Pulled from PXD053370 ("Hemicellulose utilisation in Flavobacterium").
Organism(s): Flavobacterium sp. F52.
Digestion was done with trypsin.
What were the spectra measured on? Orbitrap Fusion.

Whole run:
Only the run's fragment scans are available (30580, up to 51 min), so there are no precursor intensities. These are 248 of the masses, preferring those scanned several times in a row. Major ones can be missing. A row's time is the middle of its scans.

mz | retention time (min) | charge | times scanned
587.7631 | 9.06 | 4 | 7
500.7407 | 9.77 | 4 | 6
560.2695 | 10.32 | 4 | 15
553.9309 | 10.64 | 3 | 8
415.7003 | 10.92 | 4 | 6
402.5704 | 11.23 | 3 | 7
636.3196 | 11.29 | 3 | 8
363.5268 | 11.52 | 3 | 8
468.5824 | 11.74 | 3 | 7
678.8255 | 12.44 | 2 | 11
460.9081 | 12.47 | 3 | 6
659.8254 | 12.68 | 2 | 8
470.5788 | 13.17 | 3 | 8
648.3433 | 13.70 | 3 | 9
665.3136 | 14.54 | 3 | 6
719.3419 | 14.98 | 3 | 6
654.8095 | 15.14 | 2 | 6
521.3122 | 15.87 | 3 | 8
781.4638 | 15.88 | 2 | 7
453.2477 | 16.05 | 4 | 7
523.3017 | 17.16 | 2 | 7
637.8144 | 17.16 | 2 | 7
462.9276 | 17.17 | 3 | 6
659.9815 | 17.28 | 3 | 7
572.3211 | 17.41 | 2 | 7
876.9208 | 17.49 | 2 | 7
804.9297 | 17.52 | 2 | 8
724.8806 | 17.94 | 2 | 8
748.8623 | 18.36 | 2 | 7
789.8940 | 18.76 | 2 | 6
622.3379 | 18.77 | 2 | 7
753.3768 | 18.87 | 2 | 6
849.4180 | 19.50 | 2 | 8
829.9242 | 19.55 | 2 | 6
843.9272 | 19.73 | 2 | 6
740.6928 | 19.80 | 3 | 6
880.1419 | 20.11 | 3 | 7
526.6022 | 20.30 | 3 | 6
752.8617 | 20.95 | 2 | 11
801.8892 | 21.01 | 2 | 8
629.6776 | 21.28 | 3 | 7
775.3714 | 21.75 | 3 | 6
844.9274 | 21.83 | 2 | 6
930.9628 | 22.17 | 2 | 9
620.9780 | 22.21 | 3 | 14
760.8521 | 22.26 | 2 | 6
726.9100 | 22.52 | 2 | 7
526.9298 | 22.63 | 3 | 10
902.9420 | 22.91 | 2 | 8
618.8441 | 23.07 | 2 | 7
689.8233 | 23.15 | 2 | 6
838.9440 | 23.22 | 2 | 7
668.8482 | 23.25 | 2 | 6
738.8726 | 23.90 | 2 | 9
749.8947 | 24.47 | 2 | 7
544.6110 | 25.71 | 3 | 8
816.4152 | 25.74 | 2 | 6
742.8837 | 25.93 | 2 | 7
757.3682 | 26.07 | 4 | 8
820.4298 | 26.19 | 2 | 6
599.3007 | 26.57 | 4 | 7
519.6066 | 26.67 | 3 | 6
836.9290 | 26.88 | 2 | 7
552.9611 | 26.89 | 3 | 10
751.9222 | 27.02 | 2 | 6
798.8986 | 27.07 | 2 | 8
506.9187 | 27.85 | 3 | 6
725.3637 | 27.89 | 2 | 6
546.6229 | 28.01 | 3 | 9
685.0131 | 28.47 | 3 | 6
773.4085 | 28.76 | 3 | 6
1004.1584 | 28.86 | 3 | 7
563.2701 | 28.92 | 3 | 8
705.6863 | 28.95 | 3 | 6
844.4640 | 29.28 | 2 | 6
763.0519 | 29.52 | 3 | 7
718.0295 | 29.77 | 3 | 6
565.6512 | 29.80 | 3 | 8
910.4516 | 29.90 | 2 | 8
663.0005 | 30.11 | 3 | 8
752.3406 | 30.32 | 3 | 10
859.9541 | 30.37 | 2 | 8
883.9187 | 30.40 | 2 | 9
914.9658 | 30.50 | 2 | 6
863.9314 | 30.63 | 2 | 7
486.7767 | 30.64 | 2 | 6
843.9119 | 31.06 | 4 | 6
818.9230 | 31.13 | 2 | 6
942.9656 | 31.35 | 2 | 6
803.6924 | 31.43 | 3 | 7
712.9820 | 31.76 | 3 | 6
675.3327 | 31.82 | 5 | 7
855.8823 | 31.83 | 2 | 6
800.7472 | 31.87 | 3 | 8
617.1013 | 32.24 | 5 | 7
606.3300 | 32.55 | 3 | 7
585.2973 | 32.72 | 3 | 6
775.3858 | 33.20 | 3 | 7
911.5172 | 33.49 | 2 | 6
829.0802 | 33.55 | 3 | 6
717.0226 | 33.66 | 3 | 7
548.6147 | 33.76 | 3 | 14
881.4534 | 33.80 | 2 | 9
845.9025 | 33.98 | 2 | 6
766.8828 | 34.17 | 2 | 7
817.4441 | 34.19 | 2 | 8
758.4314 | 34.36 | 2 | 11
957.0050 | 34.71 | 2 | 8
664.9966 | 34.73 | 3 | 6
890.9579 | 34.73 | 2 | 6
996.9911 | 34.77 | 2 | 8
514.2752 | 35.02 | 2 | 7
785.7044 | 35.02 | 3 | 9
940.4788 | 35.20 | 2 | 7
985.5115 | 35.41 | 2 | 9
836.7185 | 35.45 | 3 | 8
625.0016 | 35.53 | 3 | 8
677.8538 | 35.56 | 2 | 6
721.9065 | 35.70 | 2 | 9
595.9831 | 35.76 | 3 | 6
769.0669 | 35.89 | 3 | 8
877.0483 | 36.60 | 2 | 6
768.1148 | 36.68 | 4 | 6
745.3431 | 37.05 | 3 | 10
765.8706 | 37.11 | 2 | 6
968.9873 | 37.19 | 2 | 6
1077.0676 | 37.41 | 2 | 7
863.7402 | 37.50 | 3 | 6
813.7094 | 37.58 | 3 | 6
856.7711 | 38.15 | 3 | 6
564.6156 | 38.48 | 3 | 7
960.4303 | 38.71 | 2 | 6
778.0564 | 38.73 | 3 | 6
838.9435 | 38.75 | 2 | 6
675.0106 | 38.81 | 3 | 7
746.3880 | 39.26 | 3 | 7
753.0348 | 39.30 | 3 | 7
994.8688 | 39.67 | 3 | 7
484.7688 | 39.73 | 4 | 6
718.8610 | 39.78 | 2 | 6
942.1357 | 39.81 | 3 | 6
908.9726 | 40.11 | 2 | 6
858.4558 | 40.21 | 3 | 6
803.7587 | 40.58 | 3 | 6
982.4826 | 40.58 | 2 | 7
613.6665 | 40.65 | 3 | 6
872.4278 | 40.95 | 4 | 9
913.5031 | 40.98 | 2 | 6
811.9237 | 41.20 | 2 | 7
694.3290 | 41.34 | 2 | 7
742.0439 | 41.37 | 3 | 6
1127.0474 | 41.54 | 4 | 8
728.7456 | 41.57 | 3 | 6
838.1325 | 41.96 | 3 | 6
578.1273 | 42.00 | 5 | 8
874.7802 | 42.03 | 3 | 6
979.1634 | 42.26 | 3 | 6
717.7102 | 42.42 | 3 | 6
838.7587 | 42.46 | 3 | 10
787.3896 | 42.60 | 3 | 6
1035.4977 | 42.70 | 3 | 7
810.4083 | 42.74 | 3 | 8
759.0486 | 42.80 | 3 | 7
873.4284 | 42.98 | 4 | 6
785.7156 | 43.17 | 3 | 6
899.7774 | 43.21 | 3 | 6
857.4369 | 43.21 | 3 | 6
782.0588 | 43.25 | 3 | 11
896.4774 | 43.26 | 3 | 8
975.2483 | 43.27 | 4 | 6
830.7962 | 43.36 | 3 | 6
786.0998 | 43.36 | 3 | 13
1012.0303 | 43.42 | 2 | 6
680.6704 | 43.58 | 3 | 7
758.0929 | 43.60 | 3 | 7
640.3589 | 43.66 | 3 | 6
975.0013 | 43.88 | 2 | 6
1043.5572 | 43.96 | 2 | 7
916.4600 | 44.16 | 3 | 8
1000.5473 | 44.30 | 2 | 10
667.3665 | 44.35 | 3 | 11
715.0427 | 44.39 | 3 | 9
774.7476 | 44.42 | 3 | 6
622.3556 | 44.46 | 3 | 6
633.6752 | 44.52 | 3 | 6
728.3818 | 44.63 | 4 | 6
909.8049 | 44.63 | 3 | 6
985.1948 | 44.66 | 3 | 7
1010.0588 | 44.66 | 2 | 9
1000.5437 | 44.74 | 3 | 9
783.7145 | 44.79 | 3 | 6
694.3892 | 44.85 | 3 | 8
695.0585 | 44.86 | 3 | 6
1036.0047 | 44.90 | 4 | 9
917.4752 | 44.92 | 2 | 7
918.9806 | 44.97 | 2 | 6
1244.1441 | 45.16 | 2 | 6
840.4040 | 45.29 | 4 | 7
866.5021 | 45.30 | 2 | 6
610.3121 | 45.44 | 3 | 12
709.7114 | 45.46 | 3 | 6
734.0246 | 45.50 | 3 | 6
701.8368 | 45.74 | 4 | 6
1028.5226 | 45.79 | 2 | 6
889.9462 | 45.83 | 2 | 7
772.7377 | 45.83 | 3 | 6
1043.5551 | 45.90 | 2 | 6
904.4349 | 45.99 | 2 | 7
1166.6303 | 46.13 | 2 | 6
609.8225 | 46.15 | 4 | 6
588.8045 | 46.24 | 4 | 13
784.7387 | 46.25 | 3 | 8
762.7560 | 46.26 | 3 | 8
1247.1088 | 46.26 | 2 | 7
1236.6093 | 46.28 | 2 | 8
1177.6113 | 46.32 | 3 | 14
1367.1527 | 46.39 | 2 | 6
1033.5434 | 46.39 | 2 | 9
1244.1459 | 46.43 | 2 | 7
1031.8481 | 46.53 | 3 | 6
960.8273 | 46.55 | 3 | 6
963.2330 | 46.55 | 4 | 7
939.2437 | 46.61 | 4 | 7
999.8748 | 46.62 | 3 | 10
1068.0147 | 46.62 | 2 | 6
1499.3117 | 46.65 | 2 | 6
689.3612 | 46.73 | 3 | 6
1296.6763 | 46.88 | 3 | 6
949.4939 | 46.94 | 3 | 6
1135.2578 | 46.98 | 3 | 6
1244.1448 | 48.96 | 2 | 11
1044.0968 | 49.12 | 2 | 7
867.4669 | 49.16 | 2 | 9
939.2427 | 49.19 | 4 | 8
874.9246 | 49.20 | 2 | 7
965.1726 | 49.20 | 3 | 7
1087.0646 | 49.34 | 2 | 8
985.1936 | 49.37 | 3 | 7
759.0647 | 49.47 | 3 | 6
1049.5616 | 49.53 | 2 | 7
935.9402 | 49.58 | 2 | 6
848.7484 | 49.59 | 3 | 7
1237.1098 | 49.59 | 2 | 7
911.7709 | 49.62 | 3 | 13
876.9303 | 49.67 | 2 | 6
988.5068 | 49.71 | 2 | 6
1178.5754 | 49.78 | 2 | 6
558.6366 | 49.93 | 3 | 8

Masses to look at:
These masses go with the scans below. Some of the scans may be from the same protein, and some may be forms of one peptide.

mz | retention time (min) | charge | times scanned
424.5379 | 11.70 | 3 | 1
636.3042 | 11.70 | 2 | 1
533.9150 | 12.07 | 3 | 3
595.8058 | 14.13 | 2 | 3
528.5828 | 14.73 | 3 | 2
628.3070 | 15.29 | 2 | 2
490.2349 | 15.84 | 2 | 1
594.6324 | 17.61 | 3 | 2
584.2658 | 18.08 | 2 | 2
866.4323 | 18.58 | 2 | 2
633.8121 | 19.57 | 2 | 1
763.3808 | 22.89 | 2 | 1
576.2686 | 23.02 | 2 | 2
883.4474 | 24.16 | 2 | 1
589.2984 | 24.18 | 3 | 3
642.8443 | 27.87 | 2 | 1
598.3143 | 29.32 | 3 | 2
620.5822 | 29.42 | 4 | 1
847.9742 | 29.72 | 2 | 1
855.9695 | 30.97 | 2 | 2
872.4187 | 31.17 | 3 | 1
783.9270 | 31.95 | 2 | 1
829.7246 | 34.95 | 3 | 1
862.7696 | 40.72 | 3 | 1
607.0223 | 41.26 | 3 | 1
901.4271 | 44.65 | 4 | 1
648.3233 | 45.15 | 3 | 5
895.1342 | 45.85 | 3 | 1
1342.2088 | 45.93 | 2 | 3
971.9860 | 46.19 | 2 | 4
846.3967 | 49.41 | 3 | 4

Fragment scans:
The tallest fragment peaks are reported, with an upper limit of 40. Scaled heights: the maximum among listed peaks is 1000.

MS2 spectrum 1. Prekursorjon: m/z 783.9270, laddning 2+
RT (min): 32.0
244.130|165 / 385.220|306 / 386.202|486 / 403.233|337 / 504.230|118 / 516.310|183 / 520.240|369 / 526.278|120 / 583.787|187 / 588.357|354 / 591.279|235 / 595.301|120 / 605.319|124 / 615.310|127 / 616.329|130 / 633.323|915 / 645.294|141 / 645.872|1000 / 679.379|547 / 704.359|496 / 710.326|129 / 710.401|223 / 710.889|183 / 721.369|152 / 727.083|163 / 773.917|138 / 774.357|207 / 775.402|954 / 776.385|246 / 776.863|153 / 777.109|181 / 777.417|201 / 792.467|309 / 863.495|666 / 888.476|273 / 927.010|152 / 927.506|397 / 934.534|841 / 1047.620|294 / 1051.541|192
Candidates, best first:
- FEDKLAALYIQQK | almost certain
Protein: Pyruvate dehydrogenase E1 component subunit alpha (pdhA, A0A444W3N6, Flavobacterium anhuiense)
Matched peaks:
403.233,y3
516.310,y4
679.379,y5
792.467,y6
863.495,y7
934.534,y8
1047.620,y9
588.357,y10++
645.872,y11++
710.401,y12++
520.240,b4
633.323,b5
704.359,b6
775.402,b7
888.476,b8
1051.541,b9
526.278,b9++
710.889,b12++
385.220,y3-H2O
386.202,y3-NH3
615.310,b5-H2O
244.130,internal DK

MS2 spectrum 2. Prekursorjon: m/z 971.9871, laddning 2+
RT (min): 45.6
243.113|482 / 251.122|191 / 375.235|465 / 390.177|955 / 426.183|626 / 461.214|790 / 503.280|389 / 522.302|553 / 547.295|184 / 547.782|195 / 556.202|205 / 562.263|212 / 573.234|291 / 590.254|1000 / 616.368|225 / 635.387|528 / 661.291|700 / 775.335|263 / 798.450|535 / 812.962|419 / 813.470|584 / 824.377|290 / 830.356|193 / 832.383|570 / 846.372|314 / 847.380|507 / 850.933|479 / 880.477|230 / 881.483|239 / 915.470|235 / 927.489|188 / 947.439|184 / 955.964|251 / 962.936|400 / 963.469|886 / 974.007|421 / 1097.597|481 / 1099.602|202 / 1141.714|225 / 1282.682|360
Candidates, best first:
- NQFAEANAGLEYLFSLR | almost certain
Matched peaks:
375.235,y3
522.302,y4
635.387,y5
798.450,y6
927.489,y7
1097.597,y9
1282.682,y11
850.933,y15++
390.177,b3
461.214,b4
590.254,b5
661.291,b6
775.335,b7
846.372,b8
573.234,b5-NH3
562.263,a5
963.469,parent-NH3++

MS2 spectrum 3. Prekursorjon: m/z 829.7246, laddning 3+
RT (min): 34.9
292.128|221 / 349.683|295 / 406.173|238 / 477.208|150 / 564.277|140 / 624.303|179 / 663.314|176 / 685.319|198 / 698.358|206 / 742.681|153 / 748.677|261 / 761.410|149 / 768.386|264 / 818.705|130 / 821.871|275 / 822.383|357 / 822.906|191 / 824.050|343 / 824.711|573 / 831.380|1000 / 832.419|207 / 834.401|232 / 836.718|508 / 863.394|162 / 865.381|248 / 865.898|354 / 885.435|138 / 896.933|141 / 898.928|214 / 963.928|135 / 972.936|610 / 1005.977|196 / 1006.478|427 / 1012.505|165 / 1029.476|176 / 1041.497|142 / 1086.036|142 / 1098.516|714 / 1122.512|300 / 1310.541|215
Candidates, best first:
- YQNASQMEPIGDLNKDLMYEK | highly likely
Protein: Alpha/beta hydrolase (SAMN02927916_1056, A0ABY0LG76, Flavobacterium anhuiense)
Matched peaks:
663.314,y11++
768.386,y13++
1005.977,y17++
1041.497,y18++
1098.516,y19++
292.128,b2
406.173,b3
477.208,b4
824.050,parent-NH3+++
1006.478,y17++ 13C

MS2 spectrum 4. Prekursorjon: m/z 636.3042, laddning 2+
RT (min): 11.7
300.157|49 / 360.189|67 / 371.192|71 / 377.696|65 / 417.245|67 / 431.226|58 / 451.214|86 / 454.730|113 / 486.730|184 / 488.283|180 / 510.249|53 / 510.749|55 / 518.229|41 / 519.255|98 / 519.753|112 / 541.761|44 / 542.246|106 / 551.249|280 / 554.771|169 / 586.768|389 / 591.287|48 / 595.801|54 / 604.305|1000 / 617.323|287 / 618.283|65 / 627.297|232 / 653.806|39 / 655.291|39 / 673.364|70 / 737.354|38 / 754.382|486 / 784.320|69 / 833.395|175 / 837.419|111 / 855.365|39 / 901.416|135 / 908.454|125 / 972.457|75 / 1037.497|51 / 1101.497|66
Candidates, best first:
- VAEAM[+15.9949]HEAIER | almost certain
Protein: Pyruvate dehydrogenase E1 component subunit alpha (pdhA, A0A444W3N6, Flavobacterium anhuiense)
Matched peaks:
417.245,y3
488.283,y4
617.323,y5
754.382,y6
377.696,y6++
901.416,y7
451.214,y7++
972.457,y8
486.730,y8++
1101.497,y9
551.249,y9++
586.768,y10++
300.157,b3
371.192,b4
518.229,b5
655.291,b6
784.320,b7
855.365,b8
737.354,y6-NH3
837.419,y7-CH4SO
908.454,y8-CH4SO
454.730,y8-CH4SO++
1037.497,y9-CH4SO
519.255,y9-CH4SO++
542.246,y9-H2O++
554.771,y10-CH4SO++
591.287,b6-CH4SO
604.305,parent-CH4SO++
627.297,parent-H2O++
519.753,y9-CH4SO++ 13C

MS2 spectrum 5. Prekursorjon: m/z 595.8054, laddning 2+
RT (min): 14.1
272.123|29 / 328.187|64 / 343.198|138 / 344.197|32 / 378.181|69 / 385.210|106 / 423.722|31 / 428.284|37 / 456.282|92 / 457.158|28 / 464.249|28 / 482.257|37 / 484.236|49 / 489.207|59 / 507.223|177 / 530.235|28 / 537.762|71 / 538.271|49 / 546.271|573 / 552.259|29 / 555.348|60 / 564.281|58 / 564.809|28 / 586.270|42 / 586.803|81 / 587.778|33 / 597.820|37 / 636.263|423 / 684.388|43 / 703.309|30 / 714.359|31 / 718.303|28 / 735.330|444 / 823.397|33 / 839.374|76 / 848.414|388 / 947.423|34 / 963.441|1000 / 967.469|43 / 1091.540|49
Candidates, best first:
- VKDLVEEC[+57.0215]AK | almost certain
Protein: Pyruvate dehydrogenase E1 component subunit alpha (pdhA, A0A444W3N6, Flavobacterium anhuiense)
Matched peaks:
378.181,y3
507.223,y4
636.263,y5
735.330,y6
848.414,y7
963.441,y8
1091.540,y9
546.271,y9++
343.198,b3
456.282,b4
555.348,b5
684.388,b6
489.207,y4-H2O
718.303,y6-NH3
537.762,y9-NH3++
428.284,a4
586.803,parent-H2O++
328.187,internal DLV

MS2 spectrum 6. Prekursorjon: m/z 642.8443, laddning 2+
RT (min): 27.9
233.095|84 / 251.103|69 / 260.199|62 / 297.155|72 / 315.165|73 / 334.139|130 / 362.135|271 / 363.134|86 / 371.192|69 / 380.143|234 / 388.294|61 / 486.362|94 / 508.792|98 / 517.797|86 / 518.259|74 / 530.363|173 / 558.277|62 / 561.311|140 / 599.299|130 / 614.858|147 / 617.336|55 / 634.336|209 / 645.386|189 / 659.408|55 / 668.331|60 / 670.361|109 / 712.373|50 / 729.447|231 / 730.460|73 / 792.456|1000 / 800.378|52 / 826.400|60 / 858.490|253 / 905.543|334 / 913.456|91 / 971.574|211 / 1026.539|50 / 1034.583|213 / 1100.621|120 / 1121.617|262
Candidates, best first:
- YSEIFDAALKK | almost certain
Matched peaks:
388.294,y3
530.363,y5
645.386,y6
792.456,y7
905.543,y8
1034.583,y9
517.797,y9++
1121.617,y10
561.311,y10++
251.103,b2
380.143,b3
508.792,y9-H2O++
233.095,b2-H2O
362.135,b3-H2O
634.336,parent-NH3++
334.139,internal FDA
371.192,internal DAAL
Another precursor seems to contribute: GKELEAGDLILK/2 at m/z 643.37, with b3 315.165, y4 486.362, y7 729.447, b8 800.378, y8 858.490, b9 913.456, y9 971.574, b10 1026.539, y10 1100.621

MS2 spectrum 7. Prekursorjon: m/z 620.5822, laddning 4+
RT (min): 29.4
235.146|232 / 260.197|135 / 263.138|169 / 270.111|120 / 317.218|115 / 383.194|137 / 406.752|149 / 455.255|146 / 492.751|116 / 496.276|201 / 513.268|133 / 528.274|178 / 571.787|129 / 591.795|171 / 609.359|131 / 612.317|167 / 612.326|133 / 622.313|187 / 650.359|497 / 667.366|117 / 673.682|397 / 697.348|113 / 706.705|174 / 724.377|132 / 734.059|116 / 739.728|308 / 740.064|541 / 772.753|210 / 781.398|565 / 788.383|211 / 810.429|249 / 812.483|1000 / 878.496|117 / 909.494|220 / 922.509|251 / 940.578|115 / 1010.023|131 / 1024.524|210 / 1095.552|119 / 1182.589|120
Candidates, best first:
- YVVVPRPNSATISADKMNVVYR | highly likely
Protein: Gliding motility protein GldM (gldM, A0AA94F0J7, Flavobacterium columnare)
Matched peaks:
650.359,y5
781.398,y6
909.494,y7
455.255,y7++
1024.524,y8
1095.552,y9
1182.589,y10
591.795,y10++
1010.023,y18++
673.682,y18+++
706.705,y19+++
739.728,y20+++
772.753,y21+++
263.138,b2
740.064,y20+++ 13C

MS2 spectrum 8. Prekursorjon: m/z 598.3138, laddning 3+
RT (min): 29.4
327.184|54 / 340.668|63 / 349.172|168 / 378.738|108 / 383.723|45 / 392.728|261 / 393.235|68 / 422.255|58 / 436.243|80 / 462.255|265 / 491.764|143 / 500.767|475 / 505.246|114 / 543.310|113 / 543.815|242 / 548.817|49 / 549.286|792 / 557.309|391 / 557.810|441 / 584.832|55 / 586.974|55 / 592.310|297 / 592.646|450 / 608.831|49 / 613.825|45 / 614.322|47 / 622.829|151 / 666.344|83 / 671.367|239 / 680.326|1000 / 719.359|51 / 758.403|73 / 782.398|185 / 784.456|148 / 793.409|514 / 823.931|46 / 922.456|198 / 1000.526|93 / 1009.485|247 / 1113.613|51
Candidates, best first:
- TKKPSELSELMSISDK | almost certain
Matched peaks:
349.172,y3
462.255,y4
549.286,y5
680.326,y6
340.668,y6++
793.409,y7
922.456,y8
1009.485,y9
505.246,y9++
782.398,y14++
671.367,b6
784.456,b7
392.728,b7++
436.243,b8++
1000.526,b9
500.767,b9++
1113.613,b10
557.309,b10++
622.829,b11++
666.344,b12++
327.184,b6-H2O++
383.723,b7-H2O++
491.764,b9-H2O++
613.825,b11-H2O++
614.322,b11-NH3++
592.310,parent-H2O+++
592.646,parent-NH3+++
557.810,b10++ 13C

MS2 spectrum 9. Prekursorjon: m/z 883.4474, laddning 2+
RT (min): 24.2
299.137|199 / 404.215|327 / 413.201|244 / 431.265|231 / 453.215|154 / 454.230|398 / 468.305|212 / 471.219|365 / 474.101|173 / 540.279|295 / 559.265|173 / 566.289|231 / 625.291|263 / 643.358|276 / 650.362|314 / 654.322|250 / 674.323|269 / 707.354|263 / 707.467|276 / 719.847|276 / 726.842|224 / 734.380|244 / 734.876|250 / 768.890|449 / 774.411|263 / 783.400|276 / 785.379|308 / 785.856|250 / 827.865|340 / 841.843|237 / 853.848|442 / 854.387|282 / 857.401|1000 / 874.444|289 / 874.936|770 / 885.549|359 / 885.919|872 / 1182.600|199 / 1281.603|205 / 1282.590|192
Candidates, best first:
- PNSATISADKMNVVYR | more likely than not
Protein: Gliding motility protein GldM (gldM, A0AA94F0J7, Flavobacterium columnare), if the peptide is right
Matched peaks:
650.362,y5
1182.600,y10
734.380,y13++
299.137,b3
471.219,b5
857.401,b9
768.890,y14-H2O++
453.215,b5-H2O
566.289,b6-H2O
654.322,b7-NH3
874.444,parent-H2O++
874.936,parent-NH3++
734.876,y13++ 13C

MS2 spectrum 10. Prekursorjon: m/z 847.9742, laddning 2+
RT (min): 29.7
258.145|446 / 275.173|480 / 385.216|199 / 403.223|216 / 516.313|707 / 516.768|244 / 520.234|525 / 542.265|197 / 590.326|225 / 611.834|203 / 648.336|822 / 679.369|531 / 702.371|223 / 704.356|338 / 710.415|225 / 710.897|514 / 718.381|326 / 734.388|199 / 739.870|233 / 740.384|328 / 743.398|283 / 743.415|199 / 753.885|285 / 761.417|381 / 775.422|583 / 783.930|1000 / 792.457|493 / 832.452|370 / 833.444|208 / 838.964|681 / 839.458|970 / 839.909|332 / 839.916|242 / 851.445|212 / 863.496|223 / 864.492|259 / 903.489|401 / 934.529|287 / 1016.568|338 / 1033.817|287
Against scan 1, the neutral mass is about 128.09 Da heavier. The peaks in common include that scan's y3, y4, y5, y6, y7 and y8. Shifted by that mass: that scan's b4 to 648.336 (b5 here), b5 to 761.417 (b6 here), b6 to 832.452 (b7 here), b7 to 903.489 (b8 here), b8 to 1016.568 (b9 here).
Candidates, best first:
- KFEDKLAALYIQQK | almost certain
Protein: Pyruvate dehydrogenase E1 component subunit alpha (pdhA, A0A444W3N6, Flavobacterium anhuiense)
Matched peaks:
275.173,y2
403.223,y3
516.313,y4
679.369,y5
792.457,y6
863.496,y7
934.529,y8
783.930,y13++
520.234,b4
648.336,b5
761.417,b6
832.452,b7
903.489,b8
1016.568,b9
590.326,b10++
710.897,b12++
258.145,y2-NH3
385.216,y3-H2O
775.422,y6-NH3
743.415,b6-H2O
702.371,b12-NH3++
838.964,parent-H2O++
839.458,parent-NH3++

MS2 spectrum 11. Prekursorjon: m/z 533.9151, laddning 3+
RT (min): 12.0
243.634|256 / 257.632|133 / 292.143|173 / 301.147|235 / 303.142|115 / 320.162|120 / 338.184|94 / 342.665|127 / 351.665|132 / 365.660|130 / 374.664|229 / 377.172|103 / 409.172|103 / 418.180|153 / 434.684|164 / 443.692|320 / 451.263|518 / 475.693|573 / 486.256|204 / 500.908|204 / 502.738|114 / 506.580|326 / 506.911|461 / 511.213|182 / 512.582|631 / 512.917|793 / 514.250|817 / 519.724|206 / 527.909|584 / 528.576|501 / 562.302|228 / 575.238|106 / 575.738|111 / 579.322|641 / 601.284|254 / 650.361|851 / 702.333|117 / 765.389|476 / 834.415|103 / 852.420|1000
Candidates, best first:
- YRGHSM[+15.9949]SDAQLYR | almost certain
Protein: Pyruvate dehydrogenase E1 component subunit alpha (pdhA, A0A444W3N6, Flavobacterium anhuiense)
Matched peaks:
338.184,y2
451.263,y3
579.322,y4
650.361,y5
765.389,y6
852.420,y7
514.250,b4
257.632,b4++
601.284,b5
301.147,b5++
374.664,b6++
418.180,b7++
475.693,b8++
511.213,b9++
575.238,b10++
562.302,y4-NH3
834.415,y7-H2O
303.142,b2-NH3
292.143,b5-H2O++
365.660,b6-H2O++
409.172,b7-H2O++
486.256,a4
512.582,parent-CH4SO+++
527.909,parent-H2O+++
512.917,parent-CH4SO+++ 13C
575.738,b10++ 13C

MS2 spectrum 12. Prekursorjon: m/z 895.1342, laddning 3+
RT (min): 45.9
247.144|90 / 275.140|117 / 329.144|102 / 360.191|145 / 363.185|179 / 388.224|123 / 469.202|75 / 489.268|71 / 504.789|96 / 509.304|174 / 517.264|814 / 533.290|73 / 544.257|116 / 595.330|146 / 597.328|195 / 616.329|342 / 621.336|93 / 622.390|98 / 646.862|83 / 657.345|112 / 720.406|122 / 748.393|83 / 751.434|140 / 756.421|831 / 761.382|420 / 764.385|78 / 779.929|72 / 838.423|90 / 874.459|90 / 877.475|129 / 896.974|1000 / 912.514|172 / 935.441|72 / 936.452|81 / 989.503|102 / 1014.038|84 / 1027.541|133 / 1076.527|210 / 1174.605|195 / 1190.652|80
Candidates, best first:
- LTEAELPDGVTPSLAPLSTAVGEIFR | about even
Matched peaks:
621.336,y5
720.406,y6
595.330,y11++
1014.038,y20++
544.257,b5
657.345,b6

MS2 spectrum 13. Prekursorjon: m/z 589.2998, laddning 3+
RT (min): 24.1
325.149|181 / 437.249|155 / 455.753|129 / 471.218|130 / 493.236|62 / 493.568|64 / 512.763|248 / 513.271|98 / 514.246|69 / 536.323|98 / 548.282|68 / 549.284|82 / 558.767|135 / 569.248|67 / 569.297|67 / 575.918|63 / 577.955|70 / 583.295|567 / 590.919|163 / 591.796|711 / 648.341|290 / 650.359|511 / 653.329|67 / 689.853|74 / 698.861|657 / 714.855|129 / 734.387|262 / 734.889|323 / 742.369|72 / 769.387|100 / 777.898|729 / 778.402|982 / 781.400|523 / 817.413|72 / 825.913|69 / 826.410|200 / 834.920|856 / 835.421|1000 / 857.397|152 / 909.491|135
Relative to scan 7, the neutral mass is about 713.42 Da lighter. Shared peaks include scan 7's y5, y6, y7 and y10++.
Candidates, best first:
- PNSATISADKMNVVYR | almost certain
Protein: Gliding motility protein GldM (gldM, A0AA94F0J7, Flavobacterium columnare)
Matched peaks:
437.249,y3
536.323,y4
650.359,y5
781.400,y6
909.491,y7
512.763,y8++
548.282,y9++
591.796,y10++
648.341,y11++
698.861,y12++
734.387,y13++
777.898,y14++
834.920,y15++
471.218,b5
742.369,b8
857.397,b9
558.767,b11++
714.855,b14++
689.853,y12-H2O++
769.387,y14-NH3++
825.913,y15-H2O++
826.410,y15-NH3++
653.329,b7-H2O
583.295,parent-H2O+++
734.889,y13++ 13C
778.402,y14++ 13C
835.421,y15++ 13C

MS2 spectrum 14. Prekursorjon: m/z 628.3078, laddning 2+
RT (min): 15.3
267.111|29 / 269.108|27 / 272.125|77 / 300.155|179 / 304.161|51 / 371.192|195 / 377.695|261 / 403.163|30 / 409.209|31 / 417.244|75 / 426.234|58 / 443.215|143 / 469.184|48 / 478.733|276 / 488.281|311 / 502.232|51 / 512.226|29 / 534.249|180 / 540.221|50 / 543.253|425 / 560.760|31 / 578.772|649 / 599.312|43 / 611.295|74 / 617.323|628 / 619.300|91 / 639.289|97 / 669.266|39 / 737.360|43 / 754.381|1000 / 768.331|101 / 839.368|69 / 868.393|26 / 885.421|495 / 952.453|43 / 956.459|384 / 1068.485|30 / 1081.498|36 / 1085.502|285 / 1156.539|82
Compared with scan 4, the neutral mass is about 15.99 Da lighter. Shared peaks include that scan's b3, b4, y3, y4, y5, y6 and y6++. Moved by the same mass: that scan's b5 to 502.232, b6 to 639.289, b7 to 768.331, b8 to 839.368, y7 to 885.421.
Candidates, best first:
- VAEAMHEAIER | almost certain
Protein: Pyruvate dehydrogenase E1 component subunit alpha (pdhA, A0A444W3N6, Flavobacterium anhuiense)
Matched peaks:
304.161,y2
417.244,y3
488.281,y4
617.323,y5
754.381,y6
377.695,y6++
885.421,y7
443.215,y7++
956.459,y8
478.733,y8++
1085.502,y9
543.253,y9++
1156.539,y10
578.772,y10++
300.155,b3
371.192,b4
502.232,b5
639.289,b6
768.331,b7
839.368,b8
952.453,b9
1081.498,b10
599.312,y5-H2O
737.360,y6-NH3
868.393,y7-NH3
1068.485,y9-NH3
534.249,y9-H2O++
611.295,a6
619.300,parent-H2O++
269.108,internal MH
272.125,internal AEA
403.163,internal AEAM
469.184,internal EAMH

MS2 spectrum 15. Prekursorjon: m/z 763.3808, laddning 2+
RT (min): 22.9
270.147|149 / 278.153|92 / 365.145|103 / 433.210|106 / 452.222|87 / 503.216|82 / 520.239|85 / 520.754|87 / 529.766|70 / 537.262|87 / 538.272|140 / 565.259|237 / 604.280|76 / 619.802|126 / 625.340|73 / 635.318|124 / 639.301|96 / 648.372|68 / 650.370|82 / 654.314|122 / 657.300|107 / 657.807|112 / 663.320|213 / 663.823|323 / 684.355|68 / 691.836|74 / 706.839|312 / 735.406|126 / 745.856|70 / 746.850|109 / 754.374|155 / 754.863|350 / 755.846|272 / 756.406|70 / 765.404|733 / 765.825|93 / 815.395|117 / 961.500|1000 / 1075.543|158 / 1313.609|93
Candidates, best first:
- LSSYNPESLKEMK | almost certain
Matched peaks:
278.153,y2
648.372,y5
735.406,y6
961.500,y8
1075.543,y9
538.272,y9++
619.802,y10++
663.320,y11++
706.839,y12++
565.259,b5
529.766,y9-NH3++
654.314,y11-H2O++
270.147,b3-H2O
433.210,b4-H2O
537.262,a5
754.374,parent-H2O++
754.863,parent-NH3++
365.145,internal SYN
684.355,internal PESLKE
663.823,y11++ 13C

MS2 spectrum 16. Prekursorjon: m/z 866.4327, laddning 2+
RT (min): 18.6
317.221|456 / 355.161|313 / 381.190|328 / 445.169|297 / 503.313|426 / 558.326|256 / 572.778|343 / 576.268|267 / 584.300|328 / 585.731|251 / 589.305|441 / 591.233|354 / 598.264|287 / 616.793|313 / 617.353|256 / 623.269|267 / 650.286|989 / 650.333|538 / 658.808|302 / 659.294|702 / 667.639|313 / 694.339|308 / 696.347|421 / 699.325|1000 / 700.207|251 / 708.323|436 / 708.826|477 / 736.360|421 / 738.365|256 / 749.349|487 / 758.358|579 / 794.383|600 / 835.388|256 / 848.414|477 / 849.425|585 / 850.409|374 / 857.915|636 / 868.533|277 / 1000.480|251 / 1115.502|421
Candidates, best first:
- FLGDRPANEDNSVVAK | almost certain
Protein: Vitamin B12 transporter BtuB (btuB_11, A0AAC9D655, Flavobacterium anhuiense)
Matched peaks:
317.221,y3
503.313,y5
617.353,y6
650.333,y12++
736.360,y14++
589.305,b5
1000.480,b9
1115.502,b10
658.808,b12++
708.323,b13++
650.286,b12-NH3++
699.325,b13-H2O++
749.349,b14-NH3++
857.915,parent-NH3++
708.826,b13++ 13C

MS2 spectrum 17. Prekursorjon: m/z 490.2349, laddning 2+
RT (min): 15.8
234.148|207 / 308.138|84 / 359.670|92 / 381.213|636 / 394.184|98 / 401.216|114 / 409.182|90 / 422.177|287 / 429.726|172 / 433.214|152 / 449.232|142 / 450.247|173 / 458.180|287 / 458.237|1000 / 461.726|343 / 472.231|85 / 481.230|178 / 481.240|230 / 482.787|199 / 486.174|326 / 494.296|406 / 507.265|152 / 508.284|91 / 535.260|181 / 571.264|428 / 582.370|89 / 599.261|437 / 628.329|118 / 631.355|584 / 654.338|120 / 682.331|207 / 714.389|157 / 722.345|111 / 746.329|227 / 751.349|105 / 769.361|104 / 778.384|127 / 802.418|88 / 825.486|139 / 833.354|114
Candidates, best first:
- GGSM[+15.9949]HIFSK | almost certain
Protein: Pyruvate dehydrogenase E1 component subunit alpha (pdhA, A0A444W3N6, Flavobacterium anhuiense)
Matched peaks:
234.148,y2
381.213,y3
494.296,y4
631.355,y5
778.384,y6
433.214,y7++
461.726,y8++
486.174,b5
599.261,b6
746.329,b7
833.354,b8
714.389,y6-CH4SO
401.216,y7-CH4SO++
429.726,y8-CH4SO++
422.177,b5-CH4SO
535.260,b6-CH4SO
682.331,b7-CH4SO
769.361,b8-CH4SO
458.180,a5
571.264,a6
458.237,parent-CH4SO++
481.230,parent-H2O++

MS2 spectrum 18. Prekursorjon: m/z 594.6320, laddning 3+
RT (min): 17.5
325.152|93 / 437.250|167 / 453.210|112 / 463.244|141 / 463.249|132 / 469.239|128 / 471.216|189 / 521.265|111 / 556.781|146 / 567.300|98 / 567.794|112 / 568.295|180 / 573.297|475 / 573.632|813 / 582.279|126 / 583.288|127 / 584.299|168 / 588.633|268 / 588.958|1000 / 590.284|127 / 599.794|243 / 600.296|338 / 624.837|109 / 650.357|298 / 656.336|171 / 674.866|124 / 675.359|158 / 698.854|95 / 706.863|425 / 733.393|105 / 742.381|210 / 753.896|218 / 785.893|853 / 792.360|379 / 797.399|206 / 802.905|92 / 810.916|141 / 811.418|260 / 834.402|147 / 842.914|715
Against scan 13, this peptide measures about 16.00 Da heavier. The peaks in common include scan 13's b5, y3 and y5. Moved by the same mass, divided by the ion's charge: scan 13's y6 to 797.399, y10++ to 599.794, y11++ to 656.336, y12++ to 706.863, y14++ to 785.893.
Candidates, best first:
- PNSATISADKM[+15.9949]NVVYR | almost certain
Protein: Gliding motility protein GldM (gldM, A0AA94F0J7, Flavobacterium columnare)
Matched peaks:
437.250,y3
650.357,y5
797.399,y6
463.249,y7++
599.794,y10++
656.336,y11++
706.863,y12++
785.893,y14++
842.914,y15++
471.216,b5
584.299,b6
733.393,y6-CH4SO
567.794,y10-CH4SO++
753.896,y14-CH4SO++
810.916,y15-CH4SO++
834.402,y15-NH3++
453.210,b5-H2O
573.297,parent-CH4SO+++
588.633,parent-H2O+++
588.958,parent-NH3+++
573.632,parent-CH4SO+++ 13C
600.296,y10++ 13C
811.418,y15-CH4SO++ 13C

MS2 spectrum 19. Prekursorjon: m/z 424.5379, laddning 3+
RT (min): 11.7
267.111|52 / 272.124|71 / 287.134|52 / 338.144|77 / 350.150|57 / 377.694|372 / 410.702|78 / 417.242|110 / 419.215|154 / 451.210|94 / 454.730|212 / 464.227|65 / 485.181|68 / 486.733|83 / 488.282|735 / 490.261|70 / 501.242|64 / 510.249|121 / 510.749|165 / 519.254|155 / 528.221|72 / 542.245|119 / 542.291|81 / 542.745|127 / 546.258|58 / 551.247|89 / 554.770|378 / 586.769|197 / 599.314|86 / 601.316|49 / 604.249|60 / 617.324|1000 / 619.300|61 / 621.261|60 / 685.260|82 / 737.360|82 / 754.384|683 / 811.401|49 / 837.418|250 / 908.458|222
Same neutral mass as scan 4, at another charge and at about the same time. Recurring here: scan 4's y4, y5, y6, y6++, y7++, y8++, y9++ and y10++.
Candidates, best first:
- VAEAM[+15.9949]HEAIER | almost certain
Protein: Pyruvate dehydrogenase E1 component subunit alpha (pdhA, A0A444W3N6, Flavobacterium anhuiense)
Matched peaks:
417.242,y3
488.282,y4
617.324,y5
754.384,y6
377.694,y6++
451.210,y7++
486.733,y8++
551.247,y9++
586.769,y10++
287.134,y2-NH3
599.314,y5-H2O
737.360,y6-NH3
837.418,y7-CH4SO
419.215,y7-CH4SO++
908.458,y8-CH4SO
454.730,y8-CH4SO++
519.254,y9-CH4SO++
542.245,y9-H2O++
542.745,y9-NH3++
554.770,y10-CH4SO++
272.124,internal AEA
338.144,internal HEA
485.181,internal EAM[+15.9949]H

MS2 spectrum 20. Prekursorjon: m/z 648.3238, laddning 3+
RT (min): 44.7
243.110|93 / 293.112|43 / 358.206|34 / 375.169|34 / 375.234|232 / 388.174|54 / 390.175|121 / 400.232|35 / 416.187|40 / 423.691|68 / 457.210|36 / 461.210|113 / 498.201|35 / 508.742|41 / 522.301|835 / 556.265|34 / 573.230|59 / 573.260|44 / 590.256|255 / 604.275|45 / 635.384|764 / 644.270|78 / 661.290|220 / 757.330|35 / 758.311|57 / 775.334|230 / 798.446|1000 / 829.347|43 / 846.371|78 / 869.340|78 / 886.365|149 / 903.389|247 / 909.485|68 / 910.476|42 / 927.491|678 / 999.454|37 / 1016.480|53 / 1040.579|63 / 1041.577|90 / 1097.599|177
Same neutral mass as scan 2, at another charge. Recurring here: scan 2's b7, b8, y3, y4, y5, y6, y7 and y9.
Candidates, best first:
- NQFAEANAGLEYLFSLR | almost certain
Matched peaks:
375.234,y3
522.301,y4
635.384,y5
798.446,y6
927.491,y7
1040.579,y8
1097.599,y9
243.110,b2
390.175,b3
461.210,b4
590.256,b5
661.290,b6
775.334,b7
846.371,b8
903.389,b9
1016.480,b10
358.206,y3-NH3
909.485,y7-H2O
910.476,y7-NH3
573.230,b5-NH3
644.270,b6-NH3
757.330,b7-H2O
758.311,b7-NH3
829.347,b8-NH3
886.365,b9-NH3
999.454,b10-NH3
293.112,internal EY

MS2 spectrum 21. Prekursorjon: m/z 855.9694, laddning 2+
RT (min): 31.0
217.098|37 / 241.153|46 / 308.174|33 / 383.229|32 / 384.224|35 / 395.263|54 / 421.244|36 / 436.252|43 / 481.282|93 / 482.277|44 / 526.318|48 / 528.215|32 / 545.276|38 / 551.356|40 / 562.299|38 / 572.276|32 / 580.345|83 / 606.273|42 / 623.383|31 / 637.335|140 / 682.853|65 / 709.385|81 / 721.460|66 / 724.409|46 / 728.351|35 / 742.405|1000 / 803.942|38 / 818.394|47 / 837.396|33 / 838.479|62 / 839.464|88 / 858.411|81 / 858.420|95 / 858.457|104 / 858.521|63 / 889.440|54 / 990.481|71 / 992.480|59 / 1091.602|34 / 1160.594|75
Candidates, best first:
- NIPIIAVTAGAEKEER | highly likely
Matched peaks:
818.394,y7
889.440,y8
990.481,y9
545.276,y10++
1160.594,y11
637.335,y12++
742.405,y14++
551.356,b5
721.460,b7
572.276,y11-NH3++
421.244,b4-NH3
395.263,internal PIIA

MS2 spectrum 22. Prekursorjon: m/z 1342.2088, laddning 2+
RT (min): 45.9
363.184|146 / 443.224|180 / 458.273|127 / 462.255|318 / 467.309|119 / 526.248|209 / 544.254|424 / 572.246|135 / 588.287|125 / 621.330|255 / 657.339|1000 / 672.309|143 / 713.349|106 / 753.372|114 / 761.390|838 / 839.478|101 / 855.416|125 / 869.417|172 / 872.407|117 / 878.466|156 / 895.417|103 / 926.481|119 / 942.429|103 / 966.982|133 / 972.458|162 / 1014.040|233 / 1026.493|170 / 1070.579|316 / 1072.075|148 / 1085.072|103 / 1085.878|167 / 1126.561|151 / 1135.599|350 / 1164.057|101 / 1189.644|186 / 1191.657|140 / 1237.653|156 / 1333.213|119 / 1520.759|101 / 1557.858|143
Candidates, best first:
- LTEAELPDGVTPSLAPLSTAVGEIFR | about even
Matched peaks:
621.330,y5
1189.644,y11
1557.858,y15
1014.040,y20++
1070.579,y21++
544.254,b5
657.339,b6
869.417,b8
1126.561,b11
526.248,b5-H2O
1333.213,parent-H2O++

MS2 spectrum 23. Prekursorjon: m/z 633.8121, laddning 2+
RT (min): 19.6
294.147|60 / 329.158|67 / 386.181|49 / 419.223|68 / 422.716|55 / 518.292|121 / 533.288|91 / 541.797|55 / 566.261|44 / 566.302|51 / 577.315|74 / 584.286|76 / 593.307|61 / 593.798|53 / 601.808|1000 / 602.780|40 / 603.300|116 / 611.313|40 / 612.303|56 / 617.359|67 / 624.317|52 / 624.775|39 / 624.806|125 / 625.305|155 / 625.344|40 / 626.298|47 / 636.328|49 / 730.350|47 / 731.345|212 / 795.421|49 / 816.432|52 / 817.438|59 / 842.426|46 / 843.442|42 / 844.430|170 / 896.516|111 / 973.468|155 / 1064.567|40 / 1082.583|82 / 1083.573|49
Candidates, best first:
- RGDGPTFLEM[+15.9949]K | almost certain
Protein: Pyruvate dehydrogenase E1 component subunit alpha (pdhA, A0A444W3N6, Flavobacterium anhuiense)
Matched peaks:
294.147,y2
329.158,b3
386.181,b4
584.286,b6
731.345,b7
844.430,b8
422.716,b8++
973.468,b9
817.438,y7-CH4SO
566.261,b6-H2O
816.432,a8
601.808,parent-CH4SO++
624.806,parent-H2O++
625.305,parent-NH3++

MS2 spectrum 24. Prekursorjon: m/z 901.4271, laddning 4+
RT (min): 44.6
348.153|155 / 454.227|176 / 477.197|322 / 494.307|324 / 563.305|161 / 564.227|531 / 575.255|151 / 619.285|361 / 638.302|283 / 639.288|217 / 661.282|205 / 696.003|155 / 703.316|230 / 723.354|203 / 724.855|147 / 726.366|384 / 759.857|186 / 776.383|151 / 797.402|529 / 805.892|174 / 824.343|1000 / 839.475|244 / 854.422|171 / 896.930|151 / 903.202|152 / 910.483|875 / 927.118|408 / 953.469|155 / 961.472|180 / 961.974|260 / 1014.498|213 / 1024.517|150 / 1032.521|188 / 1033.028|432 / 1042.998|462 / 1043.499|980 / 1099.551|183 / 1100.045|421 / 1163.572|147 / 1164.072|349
Candidates, best first:
- FAEESPYPDLQQLYDVVYAQEDYPFTPHKL | highly likely
Protein: Pyruvate dehydrogenase E1 component subunit alpha (pdhA, A0A444W3N6, Flavobacterium anhuiense)
Matched peaks:
494.307,y4
839.475,y7
723.354,y12++
854.422,y14++
961.472,y16++
1042.998,y17++
1099.551,y18++
1163.572,y19++
927.118,y23+++
348.153,b3
477.197,b4
564.227,b5
661.282,b6
824.343,b7
896.930,parent-H2O++++
454.227,internal PDLQ
961.974,y16++ 13C
1043.499,y17++ 13C
1100.045,y18++ 13C
1164.072,y19++ 13C
Another precursor seems to contribute: AVMTSFPQLSTGDIDNIIAYTSEVK/3 at m/z 900.78, with y5 563.305, y6 726.366, y7 797.402, y8 910.483

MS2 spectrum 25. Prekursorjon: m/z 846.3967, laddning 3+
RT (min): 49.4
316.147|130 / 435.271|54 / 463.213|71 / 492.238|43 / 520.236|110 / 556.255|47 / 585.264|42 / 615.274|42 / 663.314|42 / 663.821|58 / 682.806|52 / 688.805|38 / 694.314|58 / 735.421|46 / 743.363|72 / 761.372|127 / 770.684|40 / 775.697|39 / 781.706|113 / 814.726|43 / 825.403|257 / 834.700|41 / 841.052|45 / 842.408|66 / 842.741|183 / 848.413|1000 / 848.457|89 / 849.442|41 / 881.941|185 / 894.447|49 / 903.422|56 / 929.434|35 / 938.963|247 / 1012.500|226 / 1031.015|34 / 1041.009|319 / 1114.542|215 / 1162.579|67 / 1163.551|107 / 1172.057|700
Candidates, best first:
- GHLGDFQFFYYGQENGEIIFR | about even
Matched peaks:
435.271,y3
848.457,y7
1162.579,y10
1172.057,y19++
781.706,y19+++
1163.551,y19-NH3++

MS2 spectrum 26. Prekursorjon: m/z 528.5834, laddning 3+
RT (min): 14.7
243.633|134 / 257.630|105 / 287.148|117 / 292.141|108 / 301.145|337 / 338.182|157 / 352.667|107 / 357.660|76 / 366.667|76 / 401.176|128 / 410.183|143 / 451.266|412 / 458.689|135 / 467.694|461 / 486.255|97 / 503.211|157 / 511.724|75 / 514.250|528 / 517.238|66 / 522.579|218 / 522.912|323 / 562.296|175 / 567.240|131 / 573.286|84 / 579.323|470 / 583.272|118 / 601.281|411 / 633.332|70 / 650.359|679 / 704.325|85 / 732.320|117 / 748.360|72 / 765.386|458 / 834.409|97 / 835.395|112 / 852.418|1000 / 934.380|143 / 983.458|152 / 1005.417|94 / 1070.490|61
Against scan 11, this peptide measures about 16.00 Da lighter. The peaks in common include that scan's b5, b5++, y2, y3, y4, y5, y6 and y7. Moved by the same mass, divided by the ion's charge: that scan's b6++ to 366.667, b7++ to 410.183, b8++ to 467.694, b9++ to 503.211, b10++ to 567.240.
Candidates, best first:
- YRGHSMSDAQLYR | almost certain
Protein: Pyruvate dehydrogenase E1 component subunit alpha (pdhA, A0A444W3N6, Flavobacterium anhuiense)
Matched peaks:
338.182,y2
451.266,y3
579.323,y4
650.359,y5
765.386,y6
852.418,y7
983.458,y8
1070.490,y9
514.250,b4
257.630,b4++
601.281,b5
301.145,b5++
732.320,b6
366.667,b6++
410.183,b7++
934.380,b8
467.694,b8++
1005.417,b9
503.211,b9++
567.240,b10++
562.296,y4-NH3
633.332,y5-NH3
748.360,y6-NH3
834.409,y7-H2O
835.395,y7-NH3
583.272,b5-H2O
292.141,b5-H2O++
357.660,b6-H2O++
401.176,b7-H2O++
458.689,b8-H2O++
486.255,a4
573.286,a5
704.325,a6
522.579,parent-H2O+++
522.912,parent-NH3+++

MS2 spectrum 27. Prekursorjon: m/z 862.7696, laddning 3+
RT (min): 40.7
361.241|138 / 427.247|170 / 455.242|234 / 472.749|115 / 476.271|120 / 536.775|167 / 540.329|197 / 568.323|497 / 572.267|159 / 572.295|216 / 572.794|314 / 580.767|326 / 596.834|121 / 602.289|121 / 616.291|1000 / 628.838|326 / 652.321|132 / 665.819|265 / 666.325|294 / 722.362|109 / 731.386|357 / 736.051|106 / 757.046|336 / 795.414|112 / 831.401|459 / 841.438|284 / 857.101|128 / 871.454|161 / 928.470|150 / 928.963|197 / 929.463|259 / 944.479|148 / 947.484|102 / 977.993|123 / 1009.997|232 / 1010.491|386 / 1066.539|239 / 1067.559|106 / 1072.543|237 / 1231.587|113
Candidates, best first:
- GFLHLYN[+0.9840]GQEAVLAGALHAM[+15.9949]DLTK | more likely than not
- GFLHLYNGQ[+0.9840]EAVLAGALHAM[+15.9949]DLTK | less likely
Protein: Pyruvate dehydrogenase E1 component subunit alpha (pdhA, A0A444W3N6, Flavobacterium anhuiense), if the peptide is right
Matched peaks (first sequence):
361.241,y3
476.271,y4
831.401,y7
944.479,y8
472.749,y8++
1072.543,y10
536.775,y10++
572.295,y11++
628.838,y12++
928.470,y18++
1009.997,y19++
1066.539,y20++
757.046,y21+++
455.242,b4
568.323,b5
731.386,b6
580.767,b10++
1231.587,b11
616.291,b11++
665.819,b12++
722.362,b13++
596.834,y12-CH4SO++
977.993,y19-CH4SO++
427.247,a4
540.329,a5
841.438,parent-CH4SO+++
857.101,parent-NH3+++
666.325,b12++ 13C
1010.491,y19++ 13C

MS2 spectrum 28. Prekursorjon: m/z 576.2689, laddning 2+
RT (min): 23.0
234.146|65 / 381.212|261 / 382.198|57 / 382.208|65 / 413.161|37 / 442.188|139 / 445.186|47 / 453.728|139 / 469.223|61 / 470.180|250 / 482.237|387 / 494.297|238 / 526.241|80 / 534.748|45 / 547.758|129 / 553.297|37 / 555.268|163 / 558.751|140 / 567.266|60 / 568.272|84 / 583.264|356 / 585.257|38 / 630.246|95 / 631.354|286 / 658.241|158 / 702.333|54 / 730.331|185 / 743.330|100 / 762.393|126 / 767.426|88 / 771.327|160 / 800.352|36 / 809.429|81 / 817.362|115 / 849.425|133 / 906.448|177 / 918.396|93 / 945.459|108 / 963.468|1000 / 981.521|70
Relative to scan 17, this peptide measures about 172.07 Da heavier. Recurring here: scan 17's y2, y3, y4 and y5. Moved by the same mass, divided by the ion's charge: scan 17's b5 to 658.241 (b7 here), b6 to 771.327 (b8 here), b7 to 918.396 (b9 here), y8++ to 547.758 (y10++ here).
Candidates, best first:
- GMGGSMHIFSK | almost certain
Protein: Pyruvate dehydrogenase E1 component subunit alpha (pdhA, A0A444W3N6, Flavobacterium anhuiense)
Matched peaks:
234.146,y2
381.212,y3
494.297,y4
631.354,y5
762.393,y6
849.425,y7
906.448,y8
453.728,y8++
963.468,y9
482.237,y9++
547.758,y10++
658.241,b7
771.327,b8
918.396,b9
945.459,y9-H2O
630.246,a7
743.330,a8
567.266,parent-H2O++
413.161,internal GSMH
469.223,internal SMHI

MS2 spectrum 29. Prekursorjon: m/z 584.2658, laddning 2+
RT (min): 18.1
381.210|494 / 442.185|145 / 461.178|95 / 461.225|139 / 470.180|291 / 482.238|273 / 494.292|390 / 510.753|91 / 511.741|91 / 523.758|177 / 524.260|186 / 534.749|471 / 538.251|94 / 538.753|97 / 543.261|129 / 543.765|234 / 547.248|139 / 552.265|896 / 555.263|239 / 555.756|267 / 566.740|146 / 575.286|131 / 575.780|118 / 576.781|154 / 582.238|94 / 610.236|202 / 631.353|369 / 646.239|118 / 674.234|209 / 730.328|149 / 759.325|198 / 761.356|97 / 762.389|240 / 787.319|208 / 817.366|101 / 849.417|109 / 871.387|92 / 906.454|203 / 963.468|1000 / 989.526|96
Against scan 28, the neutral mass is about 15.99 Da heavier. The peaks in common include that scan's y3, y4, y5, y6, y7, y8, y9 and y9++. Shifted by that mass, divided by the ion's charge: that scan's b7 to 674.234, b8 to 787.319, y10++ to 555.756.
Candidates, best first:
- GM[+15.9949]GGSMHIFSK | almost certain
Protein: Pyruvate dehydrogenase E1 component subunit alpha (pdhA, A0A444W3N6, Flavobacterium anhuiense)
Matched peaks:
381.210,y3
494.292,y4
631.353,y5
762.389,y6
849.417,y7
906.454,y8
963.468,y9
482.238,y9++
555.756,y10++
674.234,b7
787.319,b8
523.758,y10-CH4SO++
547.248,y10-NH3++
610.236,b7-CH4SO
646.239,a7
759.325,a8
552.265,parent-CH4SO++
524.260,y10-CH4SO++ 13C

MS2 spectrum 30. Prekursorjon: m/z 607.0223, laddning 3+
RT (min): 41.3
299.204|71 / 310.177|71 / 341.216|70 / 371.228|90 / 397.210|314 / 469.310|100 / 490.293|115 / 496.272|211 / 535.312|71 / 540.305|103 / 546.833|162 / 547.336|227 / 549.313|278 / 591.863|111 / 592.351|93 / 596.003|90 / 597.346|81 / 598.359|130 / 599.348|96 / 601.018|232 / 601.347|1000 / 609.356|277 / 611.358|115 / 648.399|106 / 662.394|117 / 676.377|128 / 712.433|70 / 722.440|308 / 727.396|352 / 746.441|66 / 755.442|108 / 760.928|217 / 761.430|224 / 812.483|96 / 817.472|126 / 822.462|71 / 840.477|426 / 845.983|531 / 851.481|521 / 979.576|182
Candidates, best first:
- KGLGIEELKELIVSYK | almost certain
Protein: Ferrous iron transport protein B (NU08_2883, A0A444VWM2, Flavobacterium anhuiense)
Matched peaks:
310.177,y2
397.210,y3
496.272,y4
609.356,y5
722.440,y6
851.481,y7
979.576,y8
490.293,y8++
546.833,y9++
611.358,y10++
760.928,y13++
817.472,y14++
845.983,y15++
299.204,b3
469.310,b5
598.359,b6
727.396,b7
840.477,b8
549.313,b10++
662.394,b12++
755.442,b14++
822.462,b8-H2O
540.305,b10-H2O++
597.346,b11-NH3++
746.441,b14-H2O++
812.483,a8
601.018,parent-H2O+++
601.347,parent-NH3+++
341.216,internal GLGI
371.228,internal ELK
761.430,y13++ 13C

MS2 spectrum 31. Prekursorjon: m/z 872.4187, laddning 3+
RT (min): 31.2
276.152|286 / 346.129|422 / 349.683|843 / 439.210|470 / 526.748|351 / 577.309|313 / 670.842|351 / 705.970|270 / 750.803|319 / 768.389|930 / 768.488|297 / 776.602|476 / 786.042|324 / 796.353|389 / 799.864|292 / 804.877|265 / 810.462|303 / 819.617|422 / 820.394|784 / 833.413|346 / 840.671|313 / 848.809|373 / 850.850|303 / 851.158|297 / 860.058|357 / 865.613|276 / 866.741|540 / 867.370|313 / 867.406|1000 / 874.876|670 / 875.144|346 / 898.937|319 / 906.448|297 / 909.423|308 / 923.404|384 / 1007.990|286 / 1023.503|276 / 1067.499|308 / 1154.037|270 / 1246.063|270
Candidates, best first:
- KYQNASQMEPIGDLNKDLMYEK | highly likely
Protein: Alpha/beta hydrolase (SAMN02927916_1056, A0ABY0LG76, Flavobacterium anhuiense)
Matched peaks:
276.152,y2
439.210,y3
577.309,y9++
768.389,y13++
820.394,b7
1023.503,b18++
909.423,y7-NH3
1154.037,y20-NH3++
866.741,parent-NH3+++

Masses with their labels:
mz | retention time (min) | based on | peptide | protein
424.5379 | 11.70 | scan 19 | VAEAM[+15.9949]HEAIER | pdhA
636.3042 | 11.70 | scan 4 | VAEAM[+15.9949]HEAIER | pdhA
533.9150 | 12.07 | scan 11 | YRGHSM[+15.9949]SDAQLYR | pdhA
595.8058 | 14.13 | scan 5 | VKDLVEEC[+57.0215]AK | pdhA
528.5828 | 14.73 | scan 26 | YRGHSMSDAQLYR | pdhA
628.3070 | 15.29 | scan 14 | VAEAMHEAIER | pdhA
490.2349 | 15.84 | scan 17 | GGSM[+15.9949]HIFSK | pdhA
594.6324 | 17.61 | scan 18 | PNSATISADKM[+15.9949]NVVYR | gldM
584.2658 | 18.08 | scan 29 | GM[+15.9949]GGSMHIFSK | pdhA
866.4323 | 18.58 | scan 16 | FLGDRPANEDNSVVAK | Vitamin B12 transporter BtuB (A0AAC9D655)
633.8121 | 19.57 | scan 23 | RGDGPTFLEM[+15.9949]K | pdhA
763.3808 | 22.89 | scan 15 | LSSYNPESLKEMK | -
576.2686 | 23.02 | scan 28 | GMGGSMHIFSK | pdhA
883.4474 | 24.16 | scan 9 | PNSATISADKMNVVYR (uncertain) | gldM, if the peptide is right
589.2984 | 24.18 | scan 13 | PNSATISADKMNVVYR | gldM
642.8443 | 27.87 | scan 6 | YSEIFDAALKK | -
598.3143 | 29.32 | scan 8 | TKKPSELSELMSISDK | -
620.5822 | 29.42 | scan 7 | YVVVPRPNSATISADKMNVVYR | gldM
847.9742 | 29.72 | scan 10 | KFEDKLAALYIQQK | pdhA
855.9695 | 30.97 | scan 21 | NIPIIAVTAGAEKEER | -
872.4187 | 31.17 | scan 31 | KYQNASQMEPIGDLNKDLMYEK | Alpha/beta hydrolase (A0ABY0LG76)
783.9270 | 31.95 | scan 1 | FEDKLAALYIQQK | pdhA
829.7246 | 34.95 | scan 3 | YQNASQMEPIGDLNKDLMYEK | Alpha/beta hydrolase (A0ABY0LG76)
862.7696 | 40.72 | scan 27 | GFLHLYN[+0.9840]GQEAVLAGALHAM[+15.9949]DLTK (uncertain) | pdhA, if the peptide is right
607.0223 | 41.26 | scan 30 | KGLGIEELKELIVSYK | Ferrous iron transport protein B (A0A444VWM2)
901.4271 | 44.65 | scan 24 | FAEESPYPDLQQLYDVVYAQEDYPFTPHKL | pdhA
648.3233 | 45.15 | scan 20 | NQFAEANAGLEYLFSLR | -
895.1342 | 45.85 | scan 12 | LTEAELPDGVTPSLAPLSTAVGEIFR (uncertain) | -
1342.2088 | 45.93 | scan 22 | LTEAELPDGVTPSLAPLSTAVGEIFR (uncertain) | -
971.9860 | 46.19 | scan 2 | NQFAEANAGLEYLFSLR | -
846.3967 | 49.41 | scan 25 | GHLGDFQFFYYGQENGEIIFR (uncertain) | -

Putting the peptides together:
- Scans 1, 4, 5, 10, 11, 14, 17, 19, 23, 24, 26, 28 and 29: 9 peptides of Pyruvate dehydrogenase E1 component subunit alpha (pdhA, A0A444W3N6, Flavobacterium anhuiense). These scans cover residues 21-34, 97-107, 215-225, 228-238, 242-254 and 293-332 of its 332 residues. Scan 27 may belong here too.
- Scans 3 and 31: 2 peptides of Alpha/beta hydrolase (SAMN02927916_1056, A0ABY0LG76, Flavobacterium anhuiense). These scans cover residues 355-376 of its 388 residues.
- Scans 7, 13 and 18: 2 peptides of Gliding motility protein GldM (gldM, A0AA94F0J7, Flavobacterium columnare). These scans cover residues 316-337 of its 509 residues. Scan 9 may belong here too.